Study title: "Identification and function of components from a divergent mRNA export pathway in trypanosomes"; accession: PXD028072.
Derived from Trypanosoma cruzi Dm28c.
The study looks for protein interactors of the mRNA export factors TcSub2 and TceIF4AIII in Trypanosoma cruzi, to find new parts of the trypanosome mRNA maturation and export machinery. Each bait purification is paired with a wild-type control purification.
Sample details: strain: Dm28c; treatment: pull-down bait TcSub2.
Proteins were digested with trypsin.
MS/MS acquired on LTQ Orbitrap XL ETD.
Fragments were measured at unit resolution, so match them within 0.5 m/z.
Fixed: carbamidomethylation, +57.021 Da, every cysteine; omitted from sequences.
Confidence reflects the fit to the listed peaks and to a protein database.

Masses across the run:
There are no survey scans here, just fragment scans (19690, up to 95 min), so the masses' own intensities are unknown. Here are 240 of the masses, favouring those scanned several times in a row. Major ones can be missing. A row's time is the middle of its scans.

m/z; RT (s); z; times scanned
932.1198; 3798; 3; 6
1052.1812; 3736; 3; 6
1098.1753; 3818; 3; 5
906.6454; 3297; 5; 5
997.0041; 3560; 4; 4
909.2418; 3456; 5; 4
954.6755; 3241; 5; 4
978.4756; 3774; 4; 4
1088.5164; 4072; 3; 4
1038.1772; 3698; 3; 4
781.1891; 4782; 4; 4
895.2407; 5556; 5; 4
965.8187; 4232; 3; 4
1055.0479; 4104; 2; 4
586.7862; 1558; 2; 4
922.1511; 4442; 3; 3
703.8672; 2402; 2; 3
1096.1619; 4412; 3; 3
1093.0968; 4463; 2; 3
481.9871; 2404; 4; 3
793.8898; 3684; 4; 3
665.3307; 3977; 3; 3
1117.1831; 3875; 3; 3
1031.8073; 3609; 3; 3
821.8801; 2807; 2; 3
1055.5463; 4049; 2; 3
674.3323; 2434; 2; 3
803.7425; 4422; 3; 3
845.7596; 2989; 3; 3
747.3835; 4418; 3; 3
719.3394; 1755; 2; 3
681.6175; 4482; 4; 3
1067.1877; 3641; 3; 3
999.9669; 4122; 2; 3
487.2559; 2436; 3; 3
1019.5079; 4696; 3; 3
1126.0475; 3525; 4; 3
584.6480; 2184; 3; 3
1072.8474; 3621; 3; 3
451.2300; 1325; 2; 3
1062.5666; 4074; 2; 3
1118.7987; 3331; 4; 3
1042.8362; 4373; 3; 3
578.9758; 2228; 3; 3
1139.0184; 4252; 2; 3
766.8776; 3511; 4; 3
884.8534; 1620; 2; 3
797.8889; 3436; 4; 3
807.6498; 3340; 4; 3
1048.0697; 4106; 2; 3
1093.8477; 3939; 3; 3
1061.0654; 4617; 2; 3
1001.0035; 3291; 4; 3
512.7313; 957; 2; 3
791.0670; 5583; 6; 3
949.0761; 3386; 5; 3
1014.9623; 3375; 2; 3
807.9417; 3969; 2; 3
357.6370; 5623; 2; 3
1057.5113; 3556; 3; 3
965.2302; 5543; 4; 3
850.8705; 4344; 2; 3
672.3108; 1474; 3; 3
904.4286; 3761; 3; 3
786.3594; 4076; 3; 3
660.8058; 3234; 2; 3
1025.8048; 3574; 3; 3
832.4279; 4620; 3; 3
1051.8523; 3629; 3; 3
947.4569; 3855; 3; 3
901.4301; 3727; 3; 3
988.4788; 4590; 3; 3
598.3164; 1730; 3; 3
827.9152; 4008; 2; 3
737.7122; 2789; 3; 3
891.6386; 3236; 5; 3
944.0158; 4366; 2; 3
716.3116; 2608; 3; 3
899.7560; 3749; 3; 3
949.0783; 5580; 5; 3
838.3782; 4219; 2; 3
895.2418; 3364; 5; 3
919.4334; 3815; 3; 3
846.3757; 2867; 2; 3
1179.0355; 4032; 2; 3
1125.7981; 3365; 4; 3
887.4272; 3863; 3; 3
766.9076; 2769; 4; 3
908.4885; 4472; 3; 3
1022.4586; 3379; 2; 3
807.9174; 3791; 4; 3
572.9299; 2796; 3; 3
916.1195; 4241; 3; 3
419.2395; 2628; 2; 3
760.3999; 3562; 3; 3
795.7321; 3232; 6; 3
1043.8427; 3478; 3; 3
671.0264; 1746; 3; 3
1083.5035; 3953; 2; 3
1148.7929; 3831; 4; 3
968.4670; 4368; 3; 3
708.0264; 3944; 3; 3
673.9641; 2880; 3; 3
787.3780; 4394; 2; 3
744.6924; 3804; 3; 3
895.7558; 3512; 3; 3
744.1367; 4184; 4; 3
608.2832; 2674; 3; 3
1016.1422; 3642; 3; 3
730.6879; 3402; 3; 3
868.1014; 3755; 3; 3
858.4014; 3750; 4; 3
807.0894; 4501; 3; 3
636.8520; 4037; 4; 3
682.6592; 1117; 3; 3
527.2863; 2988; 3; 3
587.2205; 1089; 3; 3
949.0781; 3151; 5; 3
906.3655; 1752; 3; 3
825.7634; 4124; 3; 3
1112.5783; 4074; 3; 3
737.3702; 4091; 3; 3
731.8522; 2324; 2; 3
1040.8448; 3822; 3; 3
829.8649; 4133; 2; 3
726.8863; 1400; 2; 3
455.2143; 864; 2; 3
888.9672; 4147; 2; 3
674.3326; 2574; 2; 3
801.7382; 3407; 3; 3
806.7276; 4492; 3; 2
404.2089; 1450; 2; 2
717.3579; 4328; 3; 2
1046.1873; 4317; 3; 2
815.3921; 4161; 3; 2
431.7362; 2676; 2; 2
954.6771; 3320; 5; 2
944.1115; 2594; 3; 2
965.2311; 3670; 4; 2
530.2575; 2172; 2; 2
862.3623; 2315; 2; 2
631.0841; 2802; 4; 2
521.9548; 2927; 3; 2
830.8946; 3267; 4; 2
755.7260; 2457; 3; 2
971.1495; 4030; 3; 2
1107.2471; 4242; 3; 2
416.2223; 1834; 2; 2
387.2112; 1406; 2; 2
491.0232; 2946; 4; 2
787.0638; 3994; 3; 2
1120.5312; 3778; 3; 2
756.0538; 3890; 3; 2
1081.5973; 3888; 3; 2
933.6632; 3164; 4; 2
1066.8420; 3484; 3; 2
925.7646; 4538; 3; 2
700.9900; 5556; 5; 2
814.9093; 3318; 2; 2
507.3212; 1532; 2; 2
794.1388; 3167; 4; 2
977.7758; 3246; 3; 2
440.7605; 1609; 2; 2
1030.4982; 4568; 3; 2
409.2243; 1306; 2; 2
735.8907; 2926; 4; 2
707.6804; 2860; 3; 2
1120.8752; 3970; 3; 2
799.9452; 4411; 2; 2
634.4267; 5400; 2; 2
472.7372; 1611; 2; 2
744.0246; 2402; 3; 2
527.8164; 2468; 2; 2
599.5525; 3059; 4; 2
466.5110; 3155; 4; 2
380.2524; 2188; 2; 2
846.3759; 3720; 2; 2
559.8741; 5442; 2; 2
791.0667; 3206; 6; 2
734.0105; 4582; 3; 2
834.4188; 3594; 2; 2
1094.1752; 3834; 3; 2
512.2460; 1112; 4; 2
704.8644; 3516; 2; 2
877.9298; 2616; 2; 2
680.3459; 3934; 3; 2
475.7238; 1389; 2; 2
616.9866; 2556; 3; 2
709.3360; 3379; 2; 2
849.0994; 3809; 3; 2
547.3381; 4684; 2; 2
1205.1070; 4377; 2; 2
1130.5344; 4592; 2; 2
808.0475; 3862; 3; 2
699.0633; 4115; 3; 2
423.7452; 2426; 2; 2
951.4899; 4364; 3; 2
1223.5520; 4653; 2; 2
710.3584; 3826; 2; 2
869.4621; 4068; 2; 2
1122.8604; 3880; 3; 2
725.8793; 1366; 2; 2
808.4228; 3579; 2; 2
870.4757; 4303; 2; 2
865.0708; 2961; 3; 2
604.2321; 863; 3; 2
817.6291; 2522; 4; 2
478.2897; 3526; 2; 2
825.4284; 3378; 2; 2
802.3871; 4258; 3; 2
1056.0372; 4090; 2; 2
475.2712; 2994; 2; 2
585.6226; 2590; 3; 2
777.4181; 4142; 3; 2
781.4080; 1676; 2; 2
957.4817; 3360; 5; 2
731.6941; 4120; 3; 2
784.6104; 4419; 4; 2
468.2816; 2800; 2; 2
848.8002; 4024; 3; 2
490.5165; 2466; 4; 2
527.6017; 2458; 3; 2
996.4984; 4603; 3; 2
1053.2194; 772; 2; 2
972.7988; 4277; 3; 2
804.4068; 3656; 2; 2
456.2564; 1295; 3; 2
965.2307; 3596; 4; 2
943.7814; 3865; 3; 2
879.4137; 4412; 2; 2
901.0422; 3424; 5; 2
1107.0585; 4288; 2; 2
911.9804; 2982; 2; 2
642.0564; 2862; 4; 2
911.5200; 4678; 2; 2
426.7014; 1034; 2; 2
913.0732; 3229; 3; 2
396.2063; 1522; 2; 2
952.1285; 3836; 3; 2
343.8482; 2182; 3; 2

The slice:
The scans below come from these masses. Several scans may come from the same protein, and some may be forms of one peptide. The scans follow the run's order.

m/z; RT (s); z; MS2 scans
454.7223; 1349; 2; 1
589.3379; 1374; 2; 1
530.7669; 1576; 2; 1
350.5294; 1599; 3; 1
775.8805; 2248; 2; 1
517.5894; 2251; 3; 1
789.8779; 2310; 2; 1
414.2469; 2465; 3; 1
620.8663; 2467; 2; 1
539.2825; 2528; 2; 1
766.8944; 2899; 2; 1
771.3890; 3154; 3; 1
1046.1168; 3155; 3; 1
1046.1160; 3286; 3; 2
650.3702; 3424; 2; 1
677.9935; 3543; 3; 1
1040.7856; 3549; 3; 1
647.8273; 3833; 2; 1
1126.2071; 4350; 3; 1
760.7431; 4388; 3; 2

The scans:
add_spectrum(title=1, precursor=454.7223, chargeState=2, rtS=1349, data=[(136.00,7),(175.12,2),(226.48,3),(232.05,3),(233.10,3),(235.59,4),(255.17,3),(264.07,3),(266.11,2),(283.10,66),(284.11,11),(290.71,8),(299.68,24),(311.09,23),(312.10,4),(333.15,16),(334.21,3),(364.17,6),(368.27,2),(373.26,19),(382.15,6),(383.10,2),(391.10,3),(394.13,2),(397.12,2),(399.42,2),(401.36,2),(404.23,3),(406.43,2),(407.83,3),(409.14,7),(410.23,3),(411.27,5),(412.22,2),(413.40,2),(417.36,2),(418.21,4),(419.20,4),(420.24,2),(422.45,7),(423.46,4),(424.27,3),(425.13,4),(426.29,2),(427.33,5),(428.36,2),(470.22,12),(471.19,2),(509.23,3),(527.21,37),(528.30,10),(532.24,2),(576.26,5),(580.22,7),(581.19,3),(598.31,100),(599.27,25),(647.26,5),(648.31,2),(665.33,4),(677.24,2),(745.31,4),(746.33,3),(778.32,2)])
ID: YFAGHTGR
Confidence in the match: 99%
Other contenders: none
Peak assignments: 175.12 -> y1, 232.05 -> y2, 283.10 -> a2, 299.68 -> y6^2+, 311.09 -> b2, 333.15 -> y3, 364.17 -> b3-H2O, 373.26 -> y7^2+, 382.15 -> b3, 470.22 -> y4, 471.19 -> y4 iso1, 509.23 -> y5-H2O, 527.21 -> y5, 528.30 -> y5 iso1, 576.26 -> b5, 580.22 -> y6-H2O, 598.31 -> y6, 599.27 -> y6 iso1, 677.24 -> b6, 745.31 -> y7

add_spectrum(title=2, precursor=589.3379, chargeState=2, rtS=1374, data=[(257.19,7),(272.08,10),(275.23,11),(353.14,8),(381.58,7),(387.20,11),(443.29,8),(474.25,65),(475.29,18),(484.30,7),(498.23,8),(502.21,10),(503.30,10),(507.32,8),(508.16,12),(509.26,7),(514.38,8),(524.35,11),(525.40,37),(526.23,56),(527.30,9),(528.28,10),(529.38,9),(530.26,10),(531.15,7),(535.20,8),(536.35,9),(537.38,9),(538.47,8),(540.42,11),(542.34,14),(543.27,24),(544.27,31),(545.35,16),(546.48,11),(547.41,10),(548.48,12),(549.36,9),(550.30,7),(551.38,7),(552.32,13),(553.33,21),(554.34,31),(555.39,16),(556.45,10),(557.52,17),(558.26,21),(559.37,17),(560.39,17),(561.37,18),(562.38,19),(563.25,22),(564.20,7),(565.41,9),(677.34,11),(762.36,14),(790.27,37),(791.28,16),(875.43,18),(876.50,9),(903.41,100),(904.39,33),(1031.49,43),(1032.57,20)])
ID: YRNENIIKK
Confidence in the match: 75%
Other contenders: something unlisted 25%
Peak assignments: 257.19 -> y2-H2O, 275.23 -> y2, 484.30 -> y4-NH3, 563.25 -> b4, 564.20 -> b4 iso1, 677.34 -> b5, 790.27 -> b6, 791.28 -> b6 iso1, 903.41 -> b7, 904.39 -> b7 iso1, 1031.49 -> b8, 1032.57 -> b8 iso1

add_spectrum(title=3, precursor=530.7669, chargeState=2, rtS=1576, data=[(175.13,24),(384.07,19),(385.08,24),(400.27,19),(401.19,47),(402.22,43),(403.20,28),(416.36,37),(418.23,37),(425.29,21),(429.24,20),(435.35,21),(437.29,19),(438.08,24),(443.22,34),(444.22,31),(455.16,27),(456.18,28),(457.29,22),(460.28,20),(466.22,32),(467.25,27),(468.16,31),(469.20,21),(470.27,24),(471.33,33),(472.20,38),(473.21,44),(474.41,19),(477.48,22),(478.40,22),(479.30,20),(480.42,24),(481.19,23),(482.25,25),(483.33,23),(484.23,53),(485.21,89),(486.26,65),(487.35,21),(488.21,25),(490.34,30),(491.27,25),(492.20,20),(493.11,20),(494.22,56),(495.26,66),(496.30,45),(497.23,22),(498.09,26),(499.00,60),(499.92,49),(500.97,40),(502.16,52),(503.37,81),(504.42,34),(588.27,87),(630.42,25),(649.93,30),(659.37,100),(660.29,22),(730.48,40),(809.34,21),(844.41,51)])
ID: TDNAAAVEAAK
Confidence in the match: 99%
Other contenders: none
Peak assignments: 384.07 -> b4-H2O, 385.08 -> b4-NH3, 400.27 -> y4-H2O, 418.23 -> y4, 455.16 -> b5-H2O, 456.18 -> b5-NH3, 473.21 -> b5, 480.42 -> y10^2+, 588.27 -> y6, 659.37 -> y7, 660.29 -> y7 iso1, 730.48 -> y8, 844.41 -> y9

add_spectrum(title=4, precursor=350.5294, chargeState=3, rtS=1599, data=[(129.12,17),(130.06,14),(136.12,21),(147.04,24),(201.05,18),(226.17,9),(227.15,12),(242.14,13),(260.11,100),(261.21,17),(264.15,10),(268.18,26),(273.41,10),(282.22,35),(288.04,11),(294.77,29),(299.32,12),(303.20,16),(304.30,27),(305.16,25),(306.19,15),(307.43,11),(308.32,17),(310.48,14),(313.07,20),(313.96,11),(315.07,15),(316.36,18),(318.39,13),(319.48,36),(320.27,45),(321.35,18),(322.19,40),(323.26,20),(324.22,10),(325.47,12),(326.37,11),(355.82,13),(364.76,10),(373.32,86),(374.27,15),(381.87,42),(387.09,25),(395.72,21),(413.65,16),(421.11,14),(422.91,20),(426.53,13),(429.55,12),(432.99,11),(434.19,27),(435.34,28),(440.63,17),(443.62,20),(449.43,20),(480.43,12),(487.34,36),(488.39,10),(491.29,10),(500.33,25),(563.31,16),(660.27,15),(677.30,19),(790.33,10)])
ID: YRNENIIK
Confidence in the match: 99%
Other contenders: none
Peak assignments: 129.12 -> y1-H2O, 136.12 -> Y immonium, 147.04 -> y1, 242.14 -> y2-H2O, 260.11 -> y2, 282.22 -> b4^2+, 303.20 -> b2-NH3, 320.27 -> b2, 373.32 -> y3, 374.27 -> y3 iso1, 395.72 -> b6^2+, 434.19 -> b3, 487.34 -> y4, 488.39 -> y4 iso1, 563.31 -> b4, 677.30 -> b5, 790.33 -> b6

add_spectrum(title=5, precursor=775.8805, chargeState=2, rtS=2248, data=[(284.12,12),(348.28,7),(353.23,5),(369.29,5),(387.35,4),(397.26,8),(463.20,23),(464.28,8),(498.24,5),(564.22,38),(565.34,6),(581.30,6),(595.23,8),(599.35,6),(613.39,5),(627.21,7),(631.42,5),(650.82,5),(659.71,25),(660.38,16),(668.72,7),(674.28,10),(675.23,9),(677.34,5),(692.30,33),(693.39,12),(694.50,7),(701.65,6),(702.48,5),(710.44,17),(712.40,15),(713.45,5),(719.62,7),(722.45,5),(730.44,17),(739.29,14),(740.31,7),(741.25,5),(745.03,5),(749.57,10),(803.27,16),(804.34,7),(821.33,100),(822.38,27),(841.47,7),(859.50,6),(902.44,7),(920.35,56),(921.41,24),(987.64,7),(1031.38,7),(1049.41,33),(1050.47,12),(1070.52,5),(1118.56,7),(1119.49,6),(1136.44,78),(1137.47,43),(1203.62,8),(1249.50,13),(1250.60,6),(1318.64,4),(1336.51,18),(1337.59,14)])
ID: ITSISEVEQTDNSK
Confidence in the match: 99%
Other contenders: none
Peak assignments: 284.12 -> b3-H2O, 348.28 -> y3, 387.35 -> a4, 397.26 -> b4-H2O, 463.20 -> y4, 464.28 -> y4 iso1, 564.22 -> y5, 565.34 -> y5 iso1, 613.39 -> b6-H2O, 631.42 -> b6, 668.72 -> y12^2+, 674.28 -> y6-H2O, 692.30 -> y6, 693.39 -> y6 iso1, 710.44 -> y13-H2O^2+, 712.40 -> b7-H2O, 713.45 -> b7-H2O iso1, 730.44 -> b7, 803.27 -> y7-H2O, 821.33 -> y7, 822.38 -> y7 iso1, 841.47 -> b8-H2O, 859.50 -> b8, 902.44 -> y8-H2O, 920.35 -> y8, 921.41 -> y8 iso1, 1031.38 -> y9-H2O, 1049.41 -> y9, 1050.47 -> y9 iso1, 1070.52 -> b10-H2O, 1118.56 -> y10-H2O, 1136.44 -> y10, 1137.47 -> y10 iso1, 1203.62 -> b11, 1249.50 -> y11, 1250.60 -> y11 iso1, 1318.64 -> y12-H2O, 1336.51 -> y12, 1337.59 -> y12 iso1

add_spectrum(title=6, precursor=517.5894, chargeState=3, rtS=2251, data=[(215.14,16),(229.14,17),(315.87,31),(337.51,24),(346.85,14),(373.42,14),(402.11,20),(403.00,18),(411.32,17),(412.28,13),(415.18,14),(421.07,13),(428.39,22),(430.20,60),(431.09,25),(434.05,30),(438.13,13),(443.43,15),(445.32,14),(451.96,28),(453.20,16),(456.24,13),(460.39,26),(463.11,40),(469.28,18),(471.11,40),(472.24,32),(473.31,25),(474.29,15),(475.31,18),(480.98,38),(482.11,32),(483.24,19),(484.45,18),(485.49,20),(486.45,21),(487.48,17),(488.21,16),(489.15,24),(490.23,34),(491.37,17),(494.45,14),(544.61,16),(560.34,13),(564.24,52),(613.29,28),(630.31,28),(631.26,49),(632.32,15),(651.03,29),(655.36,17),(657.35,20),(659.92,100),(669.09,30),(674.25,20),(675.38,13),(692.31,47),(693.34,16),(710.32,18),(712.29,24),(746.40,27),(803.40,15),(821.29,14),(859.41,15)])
The same neutral mass as scan 5, at another charge and at about the same time. Recurring here: that scan's b6, b8, y4, y5, y6, y7 and y12^2+.
ID: ITSISEVEQTDNSK
Confidence in the match: 99%
Other contenders: none
Peak assignments: 215.14 -> b2, 411.32 -> y7^2+, 415.18 -> b4, 430.20 -> b8^2+, 463.11 -> y4, 494.45 -> b9^2+, 564.24 -> y5, 613.29 -> b6-H2O, 631.26 -> b6, 632.32 -> b6 iso1, 669.09 -> y12^2+, 674.25 -> y6-H2O, 692.31 -> y6, 693.34 -> y6 iso1, 821.29 -> y7, 859.41 -> b8

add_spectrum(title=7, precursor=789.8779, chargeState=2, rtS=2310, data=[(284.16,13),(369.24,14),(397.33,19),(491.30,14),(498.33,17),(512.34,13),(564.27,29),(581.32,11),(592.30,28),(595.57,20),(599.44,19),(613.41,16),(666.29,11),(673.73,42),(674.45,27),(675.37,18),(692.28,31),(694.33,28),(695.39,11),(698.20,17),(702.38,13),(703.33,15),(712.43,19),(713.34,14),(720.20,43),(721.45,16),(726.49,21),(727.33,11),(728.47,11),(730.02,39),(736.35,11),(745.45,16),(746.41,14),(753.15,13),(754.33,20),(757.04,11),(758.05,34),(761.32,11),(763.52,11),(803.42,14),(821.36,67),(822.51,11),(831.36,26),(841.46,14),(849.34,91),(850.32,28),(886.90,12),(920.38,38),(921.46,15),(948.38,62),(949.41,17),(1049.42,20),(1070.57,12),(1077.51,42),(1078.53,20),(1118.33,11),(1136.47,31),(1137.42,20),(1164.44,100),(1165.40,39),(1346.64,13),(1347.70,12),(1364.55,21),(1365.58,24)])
Against scan 5, this peptide measures about 27.99 Da heavier. Moved by the same mass: that scan's y4 to 491.30, y5 to 592.30, y6 to 720.20, y7 to 849.34, y8 to 948.38.
ID: ITSISEVEQTDNS[Formyl]K
Confidence in the match: 80%
Other contenders: something unlisted 20%
Peak assignments: 284.16 -> b3-H2O, 491.30 -> y4, 592.30 -> y5, 712.43 -> b7-H2O, 720.20 -> y6, 831.36 -> a8 or y7-H2O, 841.46 -> b8-H2O, 849.34 -> y7, 850.32 -> y7 iso1, 948.38 -> y8, 949.41 -> y8 iso1, 1070.57 -> b10-H2O, 1077.51 -> y9, 1078.53 -> y9 iso1, 1164.44 -> y10, 1165.40 -> y10 iso1, 1364.55 -> y12

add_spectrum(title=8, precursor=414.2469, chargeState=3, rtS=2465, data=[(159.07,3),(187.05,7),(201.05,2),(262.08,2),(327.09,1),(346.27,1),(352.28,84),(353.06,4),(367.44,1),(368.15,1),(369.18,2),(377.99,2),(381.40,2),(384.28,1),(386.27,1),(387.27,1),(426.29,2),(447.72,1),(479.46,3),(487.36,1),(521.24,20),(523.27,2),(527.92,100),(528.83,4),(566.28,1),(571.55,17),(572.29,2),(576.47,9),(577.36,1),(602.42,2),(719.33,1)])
ID: VSPAVLEEIKR
Confidence in the match: 90%
Other contenders: none
Peak assignments: 159.07 -> a2, 187.05 -> b2, 352.28 -> y9^3+, 381.40 -> y10^3+, 479.46 -> y8^2+, 527.92 -> y9^2+, 571.55 -> y10^2+

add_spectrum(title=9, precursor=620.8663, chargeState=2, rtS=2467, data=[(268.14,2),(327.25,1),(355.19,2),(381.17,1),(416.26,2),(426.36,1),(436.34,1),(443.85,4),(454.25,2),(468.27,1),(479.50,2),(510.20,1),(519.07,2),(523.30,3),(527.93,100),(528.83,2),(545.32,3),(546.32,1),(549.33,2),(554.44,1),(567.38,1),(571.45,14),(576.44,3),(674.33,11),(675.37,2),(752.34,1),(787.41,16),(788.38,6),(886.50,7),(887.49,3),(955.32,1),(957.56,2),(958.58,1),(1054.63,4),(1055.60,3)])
The same neutral mass as scan 8, at another charge and at about the same time. Shared peaks include scan 8's y8^2+, y9^2+ and y10^2+.
ID: VSPAVLEEIKR
Confidence in the match: 99%
Other contenders: none
Peak assignments: 416.26 -> y3, 443.85 -> y7^2+, 454.25 -> b5, 479.50 -> y8^2+, 527.93 -> y9^2+, 545.32 -> y4, 546.32 -> y4 iso1, 549.33 -> b6-H2O, 571.45 -> y10^2+, 674.33 -> y5, 675.37 -> y5 iso1, 787.41 -> y6, 788.38 -> y6 iso1, 886.50 -> y7, 887.49 -> y7 iso1, 957.56 -> y8, 958.58 -> y8 iso1, 1054.63 -> y9, 1055.60 -> y9 iso1

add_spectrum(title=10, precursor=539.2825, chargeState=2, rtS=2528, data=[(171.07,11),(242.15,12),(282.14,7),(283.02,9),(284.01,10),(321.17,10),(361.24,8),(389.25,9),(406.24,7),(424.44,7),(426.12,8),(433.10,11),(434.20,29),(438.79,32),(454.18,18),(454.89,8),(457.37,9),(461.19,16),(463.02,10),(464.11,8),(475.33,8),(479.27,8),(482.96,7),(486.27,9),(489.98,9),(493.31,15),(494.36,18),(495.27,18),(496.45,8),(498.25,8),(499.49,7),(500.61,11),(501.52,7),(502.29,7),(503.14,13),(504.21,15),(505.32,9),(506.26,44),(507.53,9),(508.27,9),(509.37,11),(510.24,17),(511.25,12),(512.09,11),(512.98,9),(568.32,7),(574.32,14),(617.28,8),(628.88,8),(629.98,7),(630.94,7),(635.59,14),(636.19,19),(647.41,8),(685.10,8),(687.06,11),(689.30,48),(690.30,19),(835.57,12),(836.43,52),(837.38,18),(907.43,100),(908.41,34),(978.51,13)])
ID: VAAFDINAEK
Confidence in the match: 99%
Other contenders: none
Peak assignments: 171.07 -> b2, 242.15 -> b3, 361.24 -> a4, 389.25 -> b4, 454.18 -> y8^2+, 461.19 -> y4, 486.27 -> b5-H2O, 489.98 -> y9^2+, 504.21 -> b5, 574.32 -> y5, 617.28 -> b6, 689.30 -> y6, 690.30 -> y6 iso1, 836.43 -> y7, 837.38 -> y7 iso1, 907.43 -> y8, 908.41 -> y8 iso1, 978.51 -> y9

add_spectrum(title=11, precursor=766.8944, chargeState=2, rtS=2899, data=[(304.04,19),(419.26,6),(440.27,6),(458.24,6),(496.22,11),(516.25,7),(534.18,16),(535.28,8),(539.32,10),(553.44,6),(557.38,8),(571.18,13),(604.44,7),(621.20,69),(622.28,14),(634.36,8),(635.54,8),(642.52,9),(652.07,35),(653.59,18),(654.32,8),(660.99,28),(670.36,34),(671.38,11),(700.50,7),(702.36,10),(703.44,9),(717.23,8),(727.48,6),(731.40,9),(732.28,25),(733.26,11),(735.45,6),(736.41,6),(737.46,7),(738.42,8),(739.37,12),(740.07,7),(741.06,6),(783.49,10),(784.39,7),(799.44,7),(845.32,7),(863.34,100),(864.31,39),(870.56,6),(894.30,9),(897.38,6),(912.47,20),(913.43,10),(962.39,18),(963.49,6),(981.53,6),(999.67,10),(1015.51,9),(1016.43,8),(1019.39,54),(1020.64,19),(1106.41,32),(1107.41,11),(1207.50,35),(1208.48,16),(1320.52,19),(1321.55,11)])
ID: VIITSGVLESDDER
Confidence in the match: 99%
Other contenders: none
Peak assignments: 304.04 -> y2, 419.26 -> y3, 496.22 -> b5-H2O, 516.25 -> y4-H2O, 534.18 -> y4, 535.28 -> y4 iso1, 571.18 -> b6, 604.44 -> y11^2+, 621.20 -> y5, 622.28 -> y5 iso1, 660.99 -> y12^2+, 670.36 -> b7, 671.38 -> b7 iso1, 717.23 -> y13^2+, 732.28 -> y6-H2O, 733.26 -> y6-H2O iso1, 783.49 -> b8, 845.32 -> y7-H2O, 863.34 -> y7, 864.31 -> y7 iso1, 912.47 -> b9, 913.43 -> b9 iso1, 962.39 -> y8, 963.49 -> y8 iso1, 981.53 -> b10-H2O, 1019.39 -> y9, 1106.41 -> y10, 1107.41 -> y10 iso1, 1207.50 -> y11, 1208.48 -> y11 iso1, 1320.52 -> y12, 1321.55 -> y12 iso1

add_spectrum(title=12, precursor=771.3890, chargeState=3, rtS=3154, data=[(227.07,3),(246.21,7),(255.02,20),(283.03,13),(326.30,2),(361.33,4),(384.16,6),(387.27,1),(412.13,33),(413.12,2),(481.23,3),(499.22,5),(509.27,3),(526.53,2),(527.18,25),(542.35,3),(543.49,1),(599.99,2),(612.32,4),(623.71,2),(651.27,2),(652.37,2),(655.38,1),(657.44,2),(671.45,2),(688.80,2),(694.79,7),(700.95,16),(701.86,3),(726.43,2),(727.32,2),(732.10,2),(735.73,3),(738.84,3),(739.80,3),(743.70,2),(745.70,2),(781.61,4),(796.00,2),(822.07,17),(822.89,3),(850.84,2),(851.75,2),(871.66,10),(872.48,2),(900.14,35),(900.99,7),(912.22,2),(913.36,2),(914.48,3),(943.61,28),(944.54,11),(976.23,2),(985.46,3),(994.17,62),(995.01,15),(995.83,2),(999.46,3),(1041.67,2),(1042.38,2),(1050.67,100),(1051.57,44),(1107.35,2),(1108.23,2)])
Against scan 11, the neutral mass is about 779.37 Da heavier. Moved by the same mass, divided by the ion's charge: that scan's y11^2+ to 994.17 (y17^2+ here), y12^2+ to 1050.67 (y18^2+ here), y13^2+ to 1107.35 (y19^2+ here).
ID: VIITSGVLESDDERWPQPDR
Confidence in the match: 99%
Other contenders: none
Peak assignments: 326.30 -> b3, 612.32 -> y5, 700.95 -> y11^2+ or y18^3+, 822.07 -> y13^2+, 871.66 -> y14^2+, 900.14 -> y15^2+, 943.61 -> y16^2+, 994.17 -> y17^2+, 999.46 -> b10, 1050.67 -> y18^2+, 1107.35 -> y19^2+

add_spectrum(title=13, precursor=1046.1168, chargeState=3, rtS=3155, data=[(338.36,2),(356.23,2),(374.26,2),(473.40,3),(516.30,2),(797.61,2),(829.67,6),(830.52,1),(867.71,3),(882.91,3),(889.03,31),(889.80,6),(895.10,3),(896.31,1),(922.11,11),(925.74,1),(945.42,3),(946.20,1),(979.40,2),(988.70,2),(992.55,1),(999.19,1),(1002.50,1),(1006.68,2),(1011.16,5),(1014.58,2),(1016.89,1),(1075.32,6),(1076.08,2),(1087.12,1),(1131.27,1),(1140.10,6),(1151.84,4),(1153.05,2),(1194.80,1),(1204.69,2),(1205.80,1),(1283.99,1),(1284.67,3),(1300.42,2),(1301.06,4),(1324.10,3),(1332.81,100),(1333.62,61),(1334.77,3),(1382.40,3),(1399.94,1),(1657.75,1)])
ID: [Acetyl]-TTEVPCEEGAMTMPEETM[Oxidation]ESHLYHLR
Confidence in the match: 85%
Other contenders: something unlisted 15%
Peak assignments: 356.23 -> b3-H2O, 473.40 -> b4, 829.67 -> y13^2+, 889.03 -> y22^3+, 895.10 -> y14^2+, 922.11 -> y23^3+, 945.42 -> y15^2+, 1011.16 -> y16^2+, 1075.32 -> y18^2+, 1332.81 -> y22^2+, 1382.40 -> y23^2+, 1657.75 -> y13

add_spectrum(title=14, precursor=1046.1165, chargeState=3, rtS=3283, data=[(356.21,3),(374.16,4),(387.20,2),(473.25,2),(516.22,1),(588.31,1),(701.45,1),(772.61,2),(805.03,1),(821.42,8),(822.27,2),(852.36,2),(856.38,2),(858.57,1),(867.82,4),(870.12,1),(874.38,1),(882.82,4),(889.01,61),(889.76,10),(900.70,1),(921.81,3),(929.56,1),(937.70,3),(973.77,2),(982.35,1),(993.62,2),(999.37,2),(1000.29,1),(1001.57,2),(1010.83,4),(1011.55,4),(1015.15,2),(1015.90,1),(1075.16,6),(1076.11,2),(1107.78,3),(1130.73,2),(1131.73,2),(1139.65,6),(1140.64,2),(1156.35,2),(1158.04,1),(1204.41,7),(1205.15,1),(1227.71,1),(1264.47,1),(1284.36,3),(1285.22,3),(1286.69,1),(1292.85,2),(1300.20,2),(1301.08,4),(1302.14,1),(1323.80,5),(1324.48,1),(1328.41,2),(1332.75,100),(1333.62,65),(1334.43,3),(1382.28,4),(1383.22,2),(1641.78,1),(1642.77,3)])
The same precursor as scan 13, but 2 min later. A modification may sit on another residue here, which would move the fragments between the two sites. Shared peaks include scan 13's y16^2+, y18^2+, y22^2+, y22^3+, y23^2+ and y23^3+.
ID: [Acetyl]-TTEVPCEEGAM[Oxidation]TMPEETMESHLYHLR
Confidence in the match: 65%
Other contenders: [Acetyl]-TTEVPCEEGAMTM[Oxidation]PEETMESHLYHLR 30%
The doubt is over which residue is modified.
Peak assignments for the first candidate: 356.21 -> b3-H2O, 374.16 -> b3, 856.38 -> y21^3+, 889.01 -> y22^3+, 921.81 -> y23^3+, 937.70 -> y15^2+, 1010.83 -> y16^2+, 1075.16 -> y18^2+, 1130.73 -> y19-H2O^2+, 1139.65 -> y19^2+, 1204.41 -> y20^2+, 1284.36 -> y21^2+, 1332.75 -> y22^2+, 1382.28 -> y23^2+

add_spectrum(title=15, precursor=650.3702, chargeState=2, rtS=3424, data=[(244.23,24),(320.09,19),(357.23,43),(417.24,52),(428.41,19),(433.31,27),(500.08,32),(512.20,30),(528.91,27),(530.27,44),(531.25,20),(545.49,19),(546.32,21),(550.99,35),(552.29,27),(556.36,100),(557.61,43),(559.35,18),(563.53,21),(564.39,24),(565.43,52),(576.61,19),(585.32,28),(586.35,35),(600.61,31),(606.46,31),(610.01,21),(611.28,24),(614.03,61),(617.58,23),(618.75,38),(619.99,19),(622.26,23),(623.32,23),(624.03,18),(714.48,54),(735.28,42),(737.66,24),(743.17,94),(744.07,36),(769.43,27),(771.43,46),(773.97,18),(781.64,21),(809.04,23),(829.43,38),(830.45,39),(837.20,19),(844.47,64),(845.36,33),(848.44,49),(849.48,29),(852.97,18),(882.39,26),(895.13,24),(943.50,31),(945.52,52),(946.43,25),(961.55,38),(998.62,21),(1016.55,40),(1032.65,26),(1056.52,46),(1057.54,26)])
ID: VALATGDLMALPK
Confidence in the match: 99%
Other contenders: none
Peak assignments: 244.23 -> y2, 357.23 -> y3, 428.41 -> y4 or a5, 559.35 -> y5, 565.43 -> y11^2+, 769.43 -> y7-H2O, 844.47 -> y8, 845.36 -> y8 iso1, 943.50 -> b10, 945.52 -> y9, 946.43 -> y9 iso1, 1016.55 -> y10, 1056.52 -> b11, 1057.54 -> b11 iso1

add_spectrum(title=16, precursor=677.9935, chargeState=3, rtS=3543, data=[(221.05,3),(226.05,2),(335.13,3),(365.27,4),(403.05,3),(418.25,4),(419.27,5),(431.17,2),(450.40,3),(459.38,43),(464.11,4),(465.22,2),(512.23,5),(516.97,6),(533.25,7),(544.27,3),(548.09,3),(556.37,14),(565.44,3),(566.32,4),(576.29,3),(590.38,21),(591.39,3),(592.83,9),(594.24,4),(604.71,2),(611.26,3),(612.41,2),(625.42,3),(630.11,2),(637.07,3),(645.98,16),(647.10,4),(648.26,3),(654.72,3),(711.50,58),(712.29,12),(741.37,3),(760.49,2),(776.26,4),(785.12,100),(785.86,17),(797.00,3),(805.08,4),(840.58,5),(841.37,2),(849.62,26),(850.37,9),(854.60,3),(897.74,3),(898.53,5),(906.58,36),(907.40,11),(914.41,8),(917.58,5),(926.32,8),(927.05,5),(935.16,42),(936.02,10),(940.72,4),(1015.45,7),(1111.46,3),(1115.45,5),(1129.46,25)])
ID: YGNEFLEFDIRDDGTLK
Confidence in the match: 99%
Other contenders: none
Peak assignments: 221.05 -> b2, 335.13 -> b3, 418.25 -> y4, 459.38 -> y8^2+, 464.11 -> b4, 516.97 -> y9^2+, 533.25 -> y5, 590.38 -> y10^2+, 594.24 -> b5-NH3, 611.26 -> b5, 645.98 -> y11-H2O^2+, 711.50 -> y12^2+, 785.12 -> y13^2+, 849.62 -> y14^2+, 906.58 -> y15^2+, 917.58 -> y8, 935.16 -> y16^2+, 1115.45 -> b9

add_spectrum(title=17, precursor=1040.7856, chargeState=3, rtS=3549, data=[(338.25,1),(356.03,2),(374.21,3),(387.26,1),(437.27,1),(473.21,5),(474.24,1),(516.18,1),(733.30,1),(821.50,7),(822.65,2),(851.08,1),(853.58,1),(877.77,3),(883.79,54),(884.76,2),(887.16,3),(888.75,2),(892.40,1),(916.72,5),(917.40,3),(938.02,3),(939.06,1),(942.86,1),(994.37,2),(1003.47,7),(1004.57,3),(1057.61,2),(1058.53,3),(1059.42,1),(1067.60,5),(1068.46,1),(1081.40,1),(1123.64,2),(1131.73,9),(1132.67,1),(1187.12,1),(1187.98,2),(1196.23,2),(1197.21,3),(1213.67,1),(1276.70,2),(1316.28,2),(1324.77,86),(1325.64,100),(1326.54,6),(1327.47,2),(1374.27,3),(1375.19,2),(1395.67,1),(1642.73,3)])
Compared with scan 13, this peptide measures about 15.99 Da lighter. Recurring here: that scan's b4. Shifted by that mass, divided by the ion's charge: scan 13's y14^2+ to 887.16, y22^2+ to 1324.77, y22^3+ to 883.79, y23^2+ to 1374.27, y23^3+ to 916.72.
ID: [Acetyl]-TTEVPCEEGAMTMPEETMESHLYHLR
Confidence in the match: 60%
Other contenders: something unlisted 40%
Peak assignments: 374.21 -> b3, 473.21 -> b4, 474.24 -> b4 iso1, 883.79 -> y22^3+, 887.16 -> y14^2+, 916.72 -> y23^3+, 1131.73 -> y19^2+, 1324.77 -> y22^2+, 1374.27 -> y23^2+

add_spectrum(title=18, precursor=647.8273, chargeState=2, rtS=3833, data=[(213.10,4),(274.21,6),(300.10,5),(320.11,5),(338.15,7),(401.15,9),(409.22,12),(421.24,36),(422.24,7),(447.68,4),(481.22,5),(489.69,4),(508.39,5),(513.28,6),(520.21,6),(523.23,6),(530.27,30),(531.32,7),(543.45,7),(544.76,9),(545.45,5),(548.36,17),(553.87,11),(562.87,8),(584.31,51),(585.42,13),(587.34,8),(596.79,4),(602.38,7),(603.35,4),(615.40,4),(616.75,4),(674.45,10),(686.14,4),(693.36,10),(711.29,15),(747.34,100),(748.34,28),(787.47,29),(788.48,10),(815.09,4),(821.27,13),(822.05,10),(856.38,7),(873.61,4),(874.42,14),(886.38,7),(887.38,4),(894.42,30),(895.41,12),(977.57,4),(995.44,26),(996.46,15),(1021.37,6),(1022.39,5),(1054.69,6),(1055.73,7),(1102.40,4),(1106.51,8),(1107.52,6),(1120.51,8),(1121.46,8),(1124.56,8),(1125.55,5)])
ID: GLETFYYFVR
Confidence in the match: 99%
Other contenders: none
Peak assignments: 274.21 -> y2, 300.10 -> b3, 401.15 -> b4, 421.24 -> y3, 422.24 -> y3 iso1, 447.68 -> y6^2+, 520.21 -> a5, 530.27 -> b5-H2O, 531.32 -> b5-H2O iso1, 548.36 -> b5, 553.87 -> y8-H2O^2+, 562.87 -> y8^2+, 584.31 -> y4, 585.42 -> y4 iso1, 693.36 -> b6-H2O, 711.29 -> b6, 747.34 -> y5, 748.34 -> y5 iso1, 856.38 -> b7-H2O, 874.42 -> b7, 894.42 -> y6, 895.41 -> y6 iso1, 995.44 -> y7, 996.46 -> y7 iso1, 1021.37 -> b8, 1022.39 -> b8 iso1, 1106.51 -> y8-H2O, 1120.51 -> b9, 1124.56 -> y8, 1125.55 -> y8 iso1

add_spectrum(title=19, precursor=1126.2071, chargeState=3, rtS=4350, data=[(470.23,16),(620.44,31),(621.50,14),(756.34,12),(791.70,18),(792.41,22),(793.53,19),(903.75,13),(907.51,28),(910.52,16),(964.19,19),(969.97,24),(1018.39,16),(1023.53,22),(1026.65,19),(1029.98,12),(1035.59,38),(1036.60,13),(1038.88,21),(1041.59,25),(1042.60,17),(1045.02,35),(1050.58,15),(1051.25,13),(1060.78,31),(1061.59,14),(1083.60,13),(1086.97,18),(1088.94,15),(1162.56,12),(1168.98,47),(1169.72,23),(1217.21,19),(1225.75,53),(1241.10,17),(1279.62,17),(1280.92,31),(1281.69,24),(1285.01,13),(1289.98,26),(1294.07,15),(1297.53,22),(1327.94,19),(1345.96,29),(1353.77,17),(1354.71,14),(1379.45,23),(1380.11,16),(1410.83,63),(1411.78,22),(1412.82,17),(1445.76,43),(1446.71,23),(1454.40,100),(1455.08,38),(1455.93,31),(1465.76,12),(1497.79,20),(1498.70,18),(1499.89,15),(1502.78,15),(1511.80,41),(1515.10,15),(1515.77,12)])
ID: [Acetyl]-ADQLSNEQISEFKEAFSLFDKDGDGTITTK
Confidence in the match: 90%
Other contenders: none
Peak assignments: 470.23 -> b4, 620.44 -> y6, 621.50 -> y6 iso1, 792.41 -> y8, 907.51 -> y9, 910.52 -> b8-H2O, 1023.53 -> b9-H2O, 1035.59 -> y10, 1036.60 -> y10 iso1, 1041.59 -> b9, 1042.60 -> b9 iso1, 1050.58 -> y28^3+, 1060.78 -> y19^2+, 1162.56 -> b20-H2O^2+, 1168.98 -> y21^2+, 1353.77 -> y24^2+, 1379.45 -> b24^2+, 1410.83 -> y13 or y25^2+, 1454.40 -> y26^2+, 1497.79 -> y14, 1498.70 -> y14 iso1, 1515.10 -> b27^2+, 1515.77 -> b13-NH3

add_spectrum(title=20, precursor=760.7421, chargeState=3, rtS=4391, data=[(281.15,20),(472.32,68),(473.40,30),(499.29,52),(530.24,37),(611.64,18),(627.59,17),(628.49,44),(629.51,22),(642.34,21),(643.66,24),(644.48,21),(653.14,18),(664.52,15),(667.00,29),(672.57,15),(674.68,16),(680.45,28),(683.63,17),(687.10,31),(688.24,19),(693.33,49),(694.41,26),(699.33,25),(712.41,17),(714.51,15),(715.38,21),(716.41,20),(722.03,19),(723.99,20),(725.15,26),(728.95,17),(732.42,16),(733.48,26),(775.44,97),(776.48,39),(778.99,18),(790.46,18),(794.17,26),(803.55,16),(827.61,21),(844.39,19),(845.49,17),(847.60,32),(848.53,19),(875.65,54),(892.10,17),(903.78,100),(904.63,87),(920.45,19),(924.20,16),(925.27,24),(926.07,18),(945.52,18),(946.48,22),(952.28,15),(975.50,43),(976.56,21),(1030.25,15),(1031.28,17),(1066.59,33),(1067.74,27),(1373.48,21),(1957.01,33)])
ID: FVLAVYPADNTISIFEPVQR at M+1
Confidence in the match: 99%
Other contenders: none
Peak assignments: 499.29 -> y4, 530.24 -> b5, 628.49 -> y5, 629.51 -> y5 iso1, 653.14 -> b12^2+, 693.33 -> b6, 694.41 -> b6 iso1, 775.44 -> y6, 776.48 -> y6 iso1, 790.46 -> b7, 794.17 -> y14^2+, 875.65 -> y15^2+, 925.27 -> y16^2+, 975.50 -> y8, 1066.59 -> y19^2+

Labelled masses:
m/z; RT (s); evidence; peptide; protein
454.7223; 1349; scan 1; YFAGHTGR; Mago
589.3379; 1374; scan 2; YRNENIIKK (uncertain); Mago, if the peptide is right
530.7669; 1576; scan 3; TDNAAAVEAAK; Mitochondrial processing peptidase alpha subunit (V5BB16)
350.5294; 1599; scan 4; YRNENIIK; Mago
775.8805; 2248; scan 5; ITSISEVEQTDNSK; Mago
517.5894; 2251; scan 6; ITSISEVEQTDNSK; Mago
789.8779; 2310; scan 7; ITSISEVEQTDNS[Formyl]K (uncertain); Mago, if the peptide is right
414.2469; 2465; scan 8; VSPAVLEEIKR; Mago
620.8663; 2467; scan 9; VSPAVLEEIKR; Mago
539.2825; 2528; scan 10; VAAFDINAEK; Mitochondrial processing peptidase alpha subunit (V5BB16)
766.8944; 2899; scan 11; VIITSGVLESDDER; Mago
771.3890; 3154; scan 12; VIITSGVLESDDERWPQPDR; Mago
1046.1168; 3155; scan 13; [Acetyl]-TTEVPCEEGAMTMPEETM[Oxidation]ESHLYHLR; Mago
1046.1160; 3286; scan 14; [Acetyl]-TTEVPCEEGAM[Oxidation]TMPEETMESHLYHLR (site uncertain); Mago
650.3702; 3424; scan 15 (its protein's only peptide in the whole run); VALATGDLMALPK; DNA topoisomerase (V5BG04) (rests on one peptide)
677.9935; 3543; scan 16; YGNEFLEFDIRDDGTLK; Mago
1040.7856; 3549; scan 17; [Acetyl]-TTEVPCEEGAMTMPEETMESHLYHLR (uncertain); Mago, if the peptide is right
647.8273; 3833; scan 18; GLETFYYFVR; Mago
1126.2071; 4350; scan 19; [Acetyl]-ADQLSNEQISEFKEAFSLFDKDGDGTITTK; CALA2
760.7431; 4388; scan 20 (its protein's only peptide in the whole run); FVLAVYPADNTISIFEPVQR at M+1; EF-hand domain-containing family member C2 (V5DA42) (rests on one peptide)

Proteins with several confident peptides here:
- Scans 1, 4, 5, 6, 8, 9, 11, 12, 13, 14, 16 and 18: 9 peptides of Exon junction complex core component (Mago, Q5EFD2). These scans cover residues 2-52, 59-66, 71-101 and 123-146 of its 165 residues. Scans 2, 7 and 17 may belong here too.
- Scans 3 and 10: 2 peptides of Mitochondrial processing peptidase alpha subunit (TCDM_06891, V5BB16). These scans cover residues 336-345 and 461-471 of its 558 residues.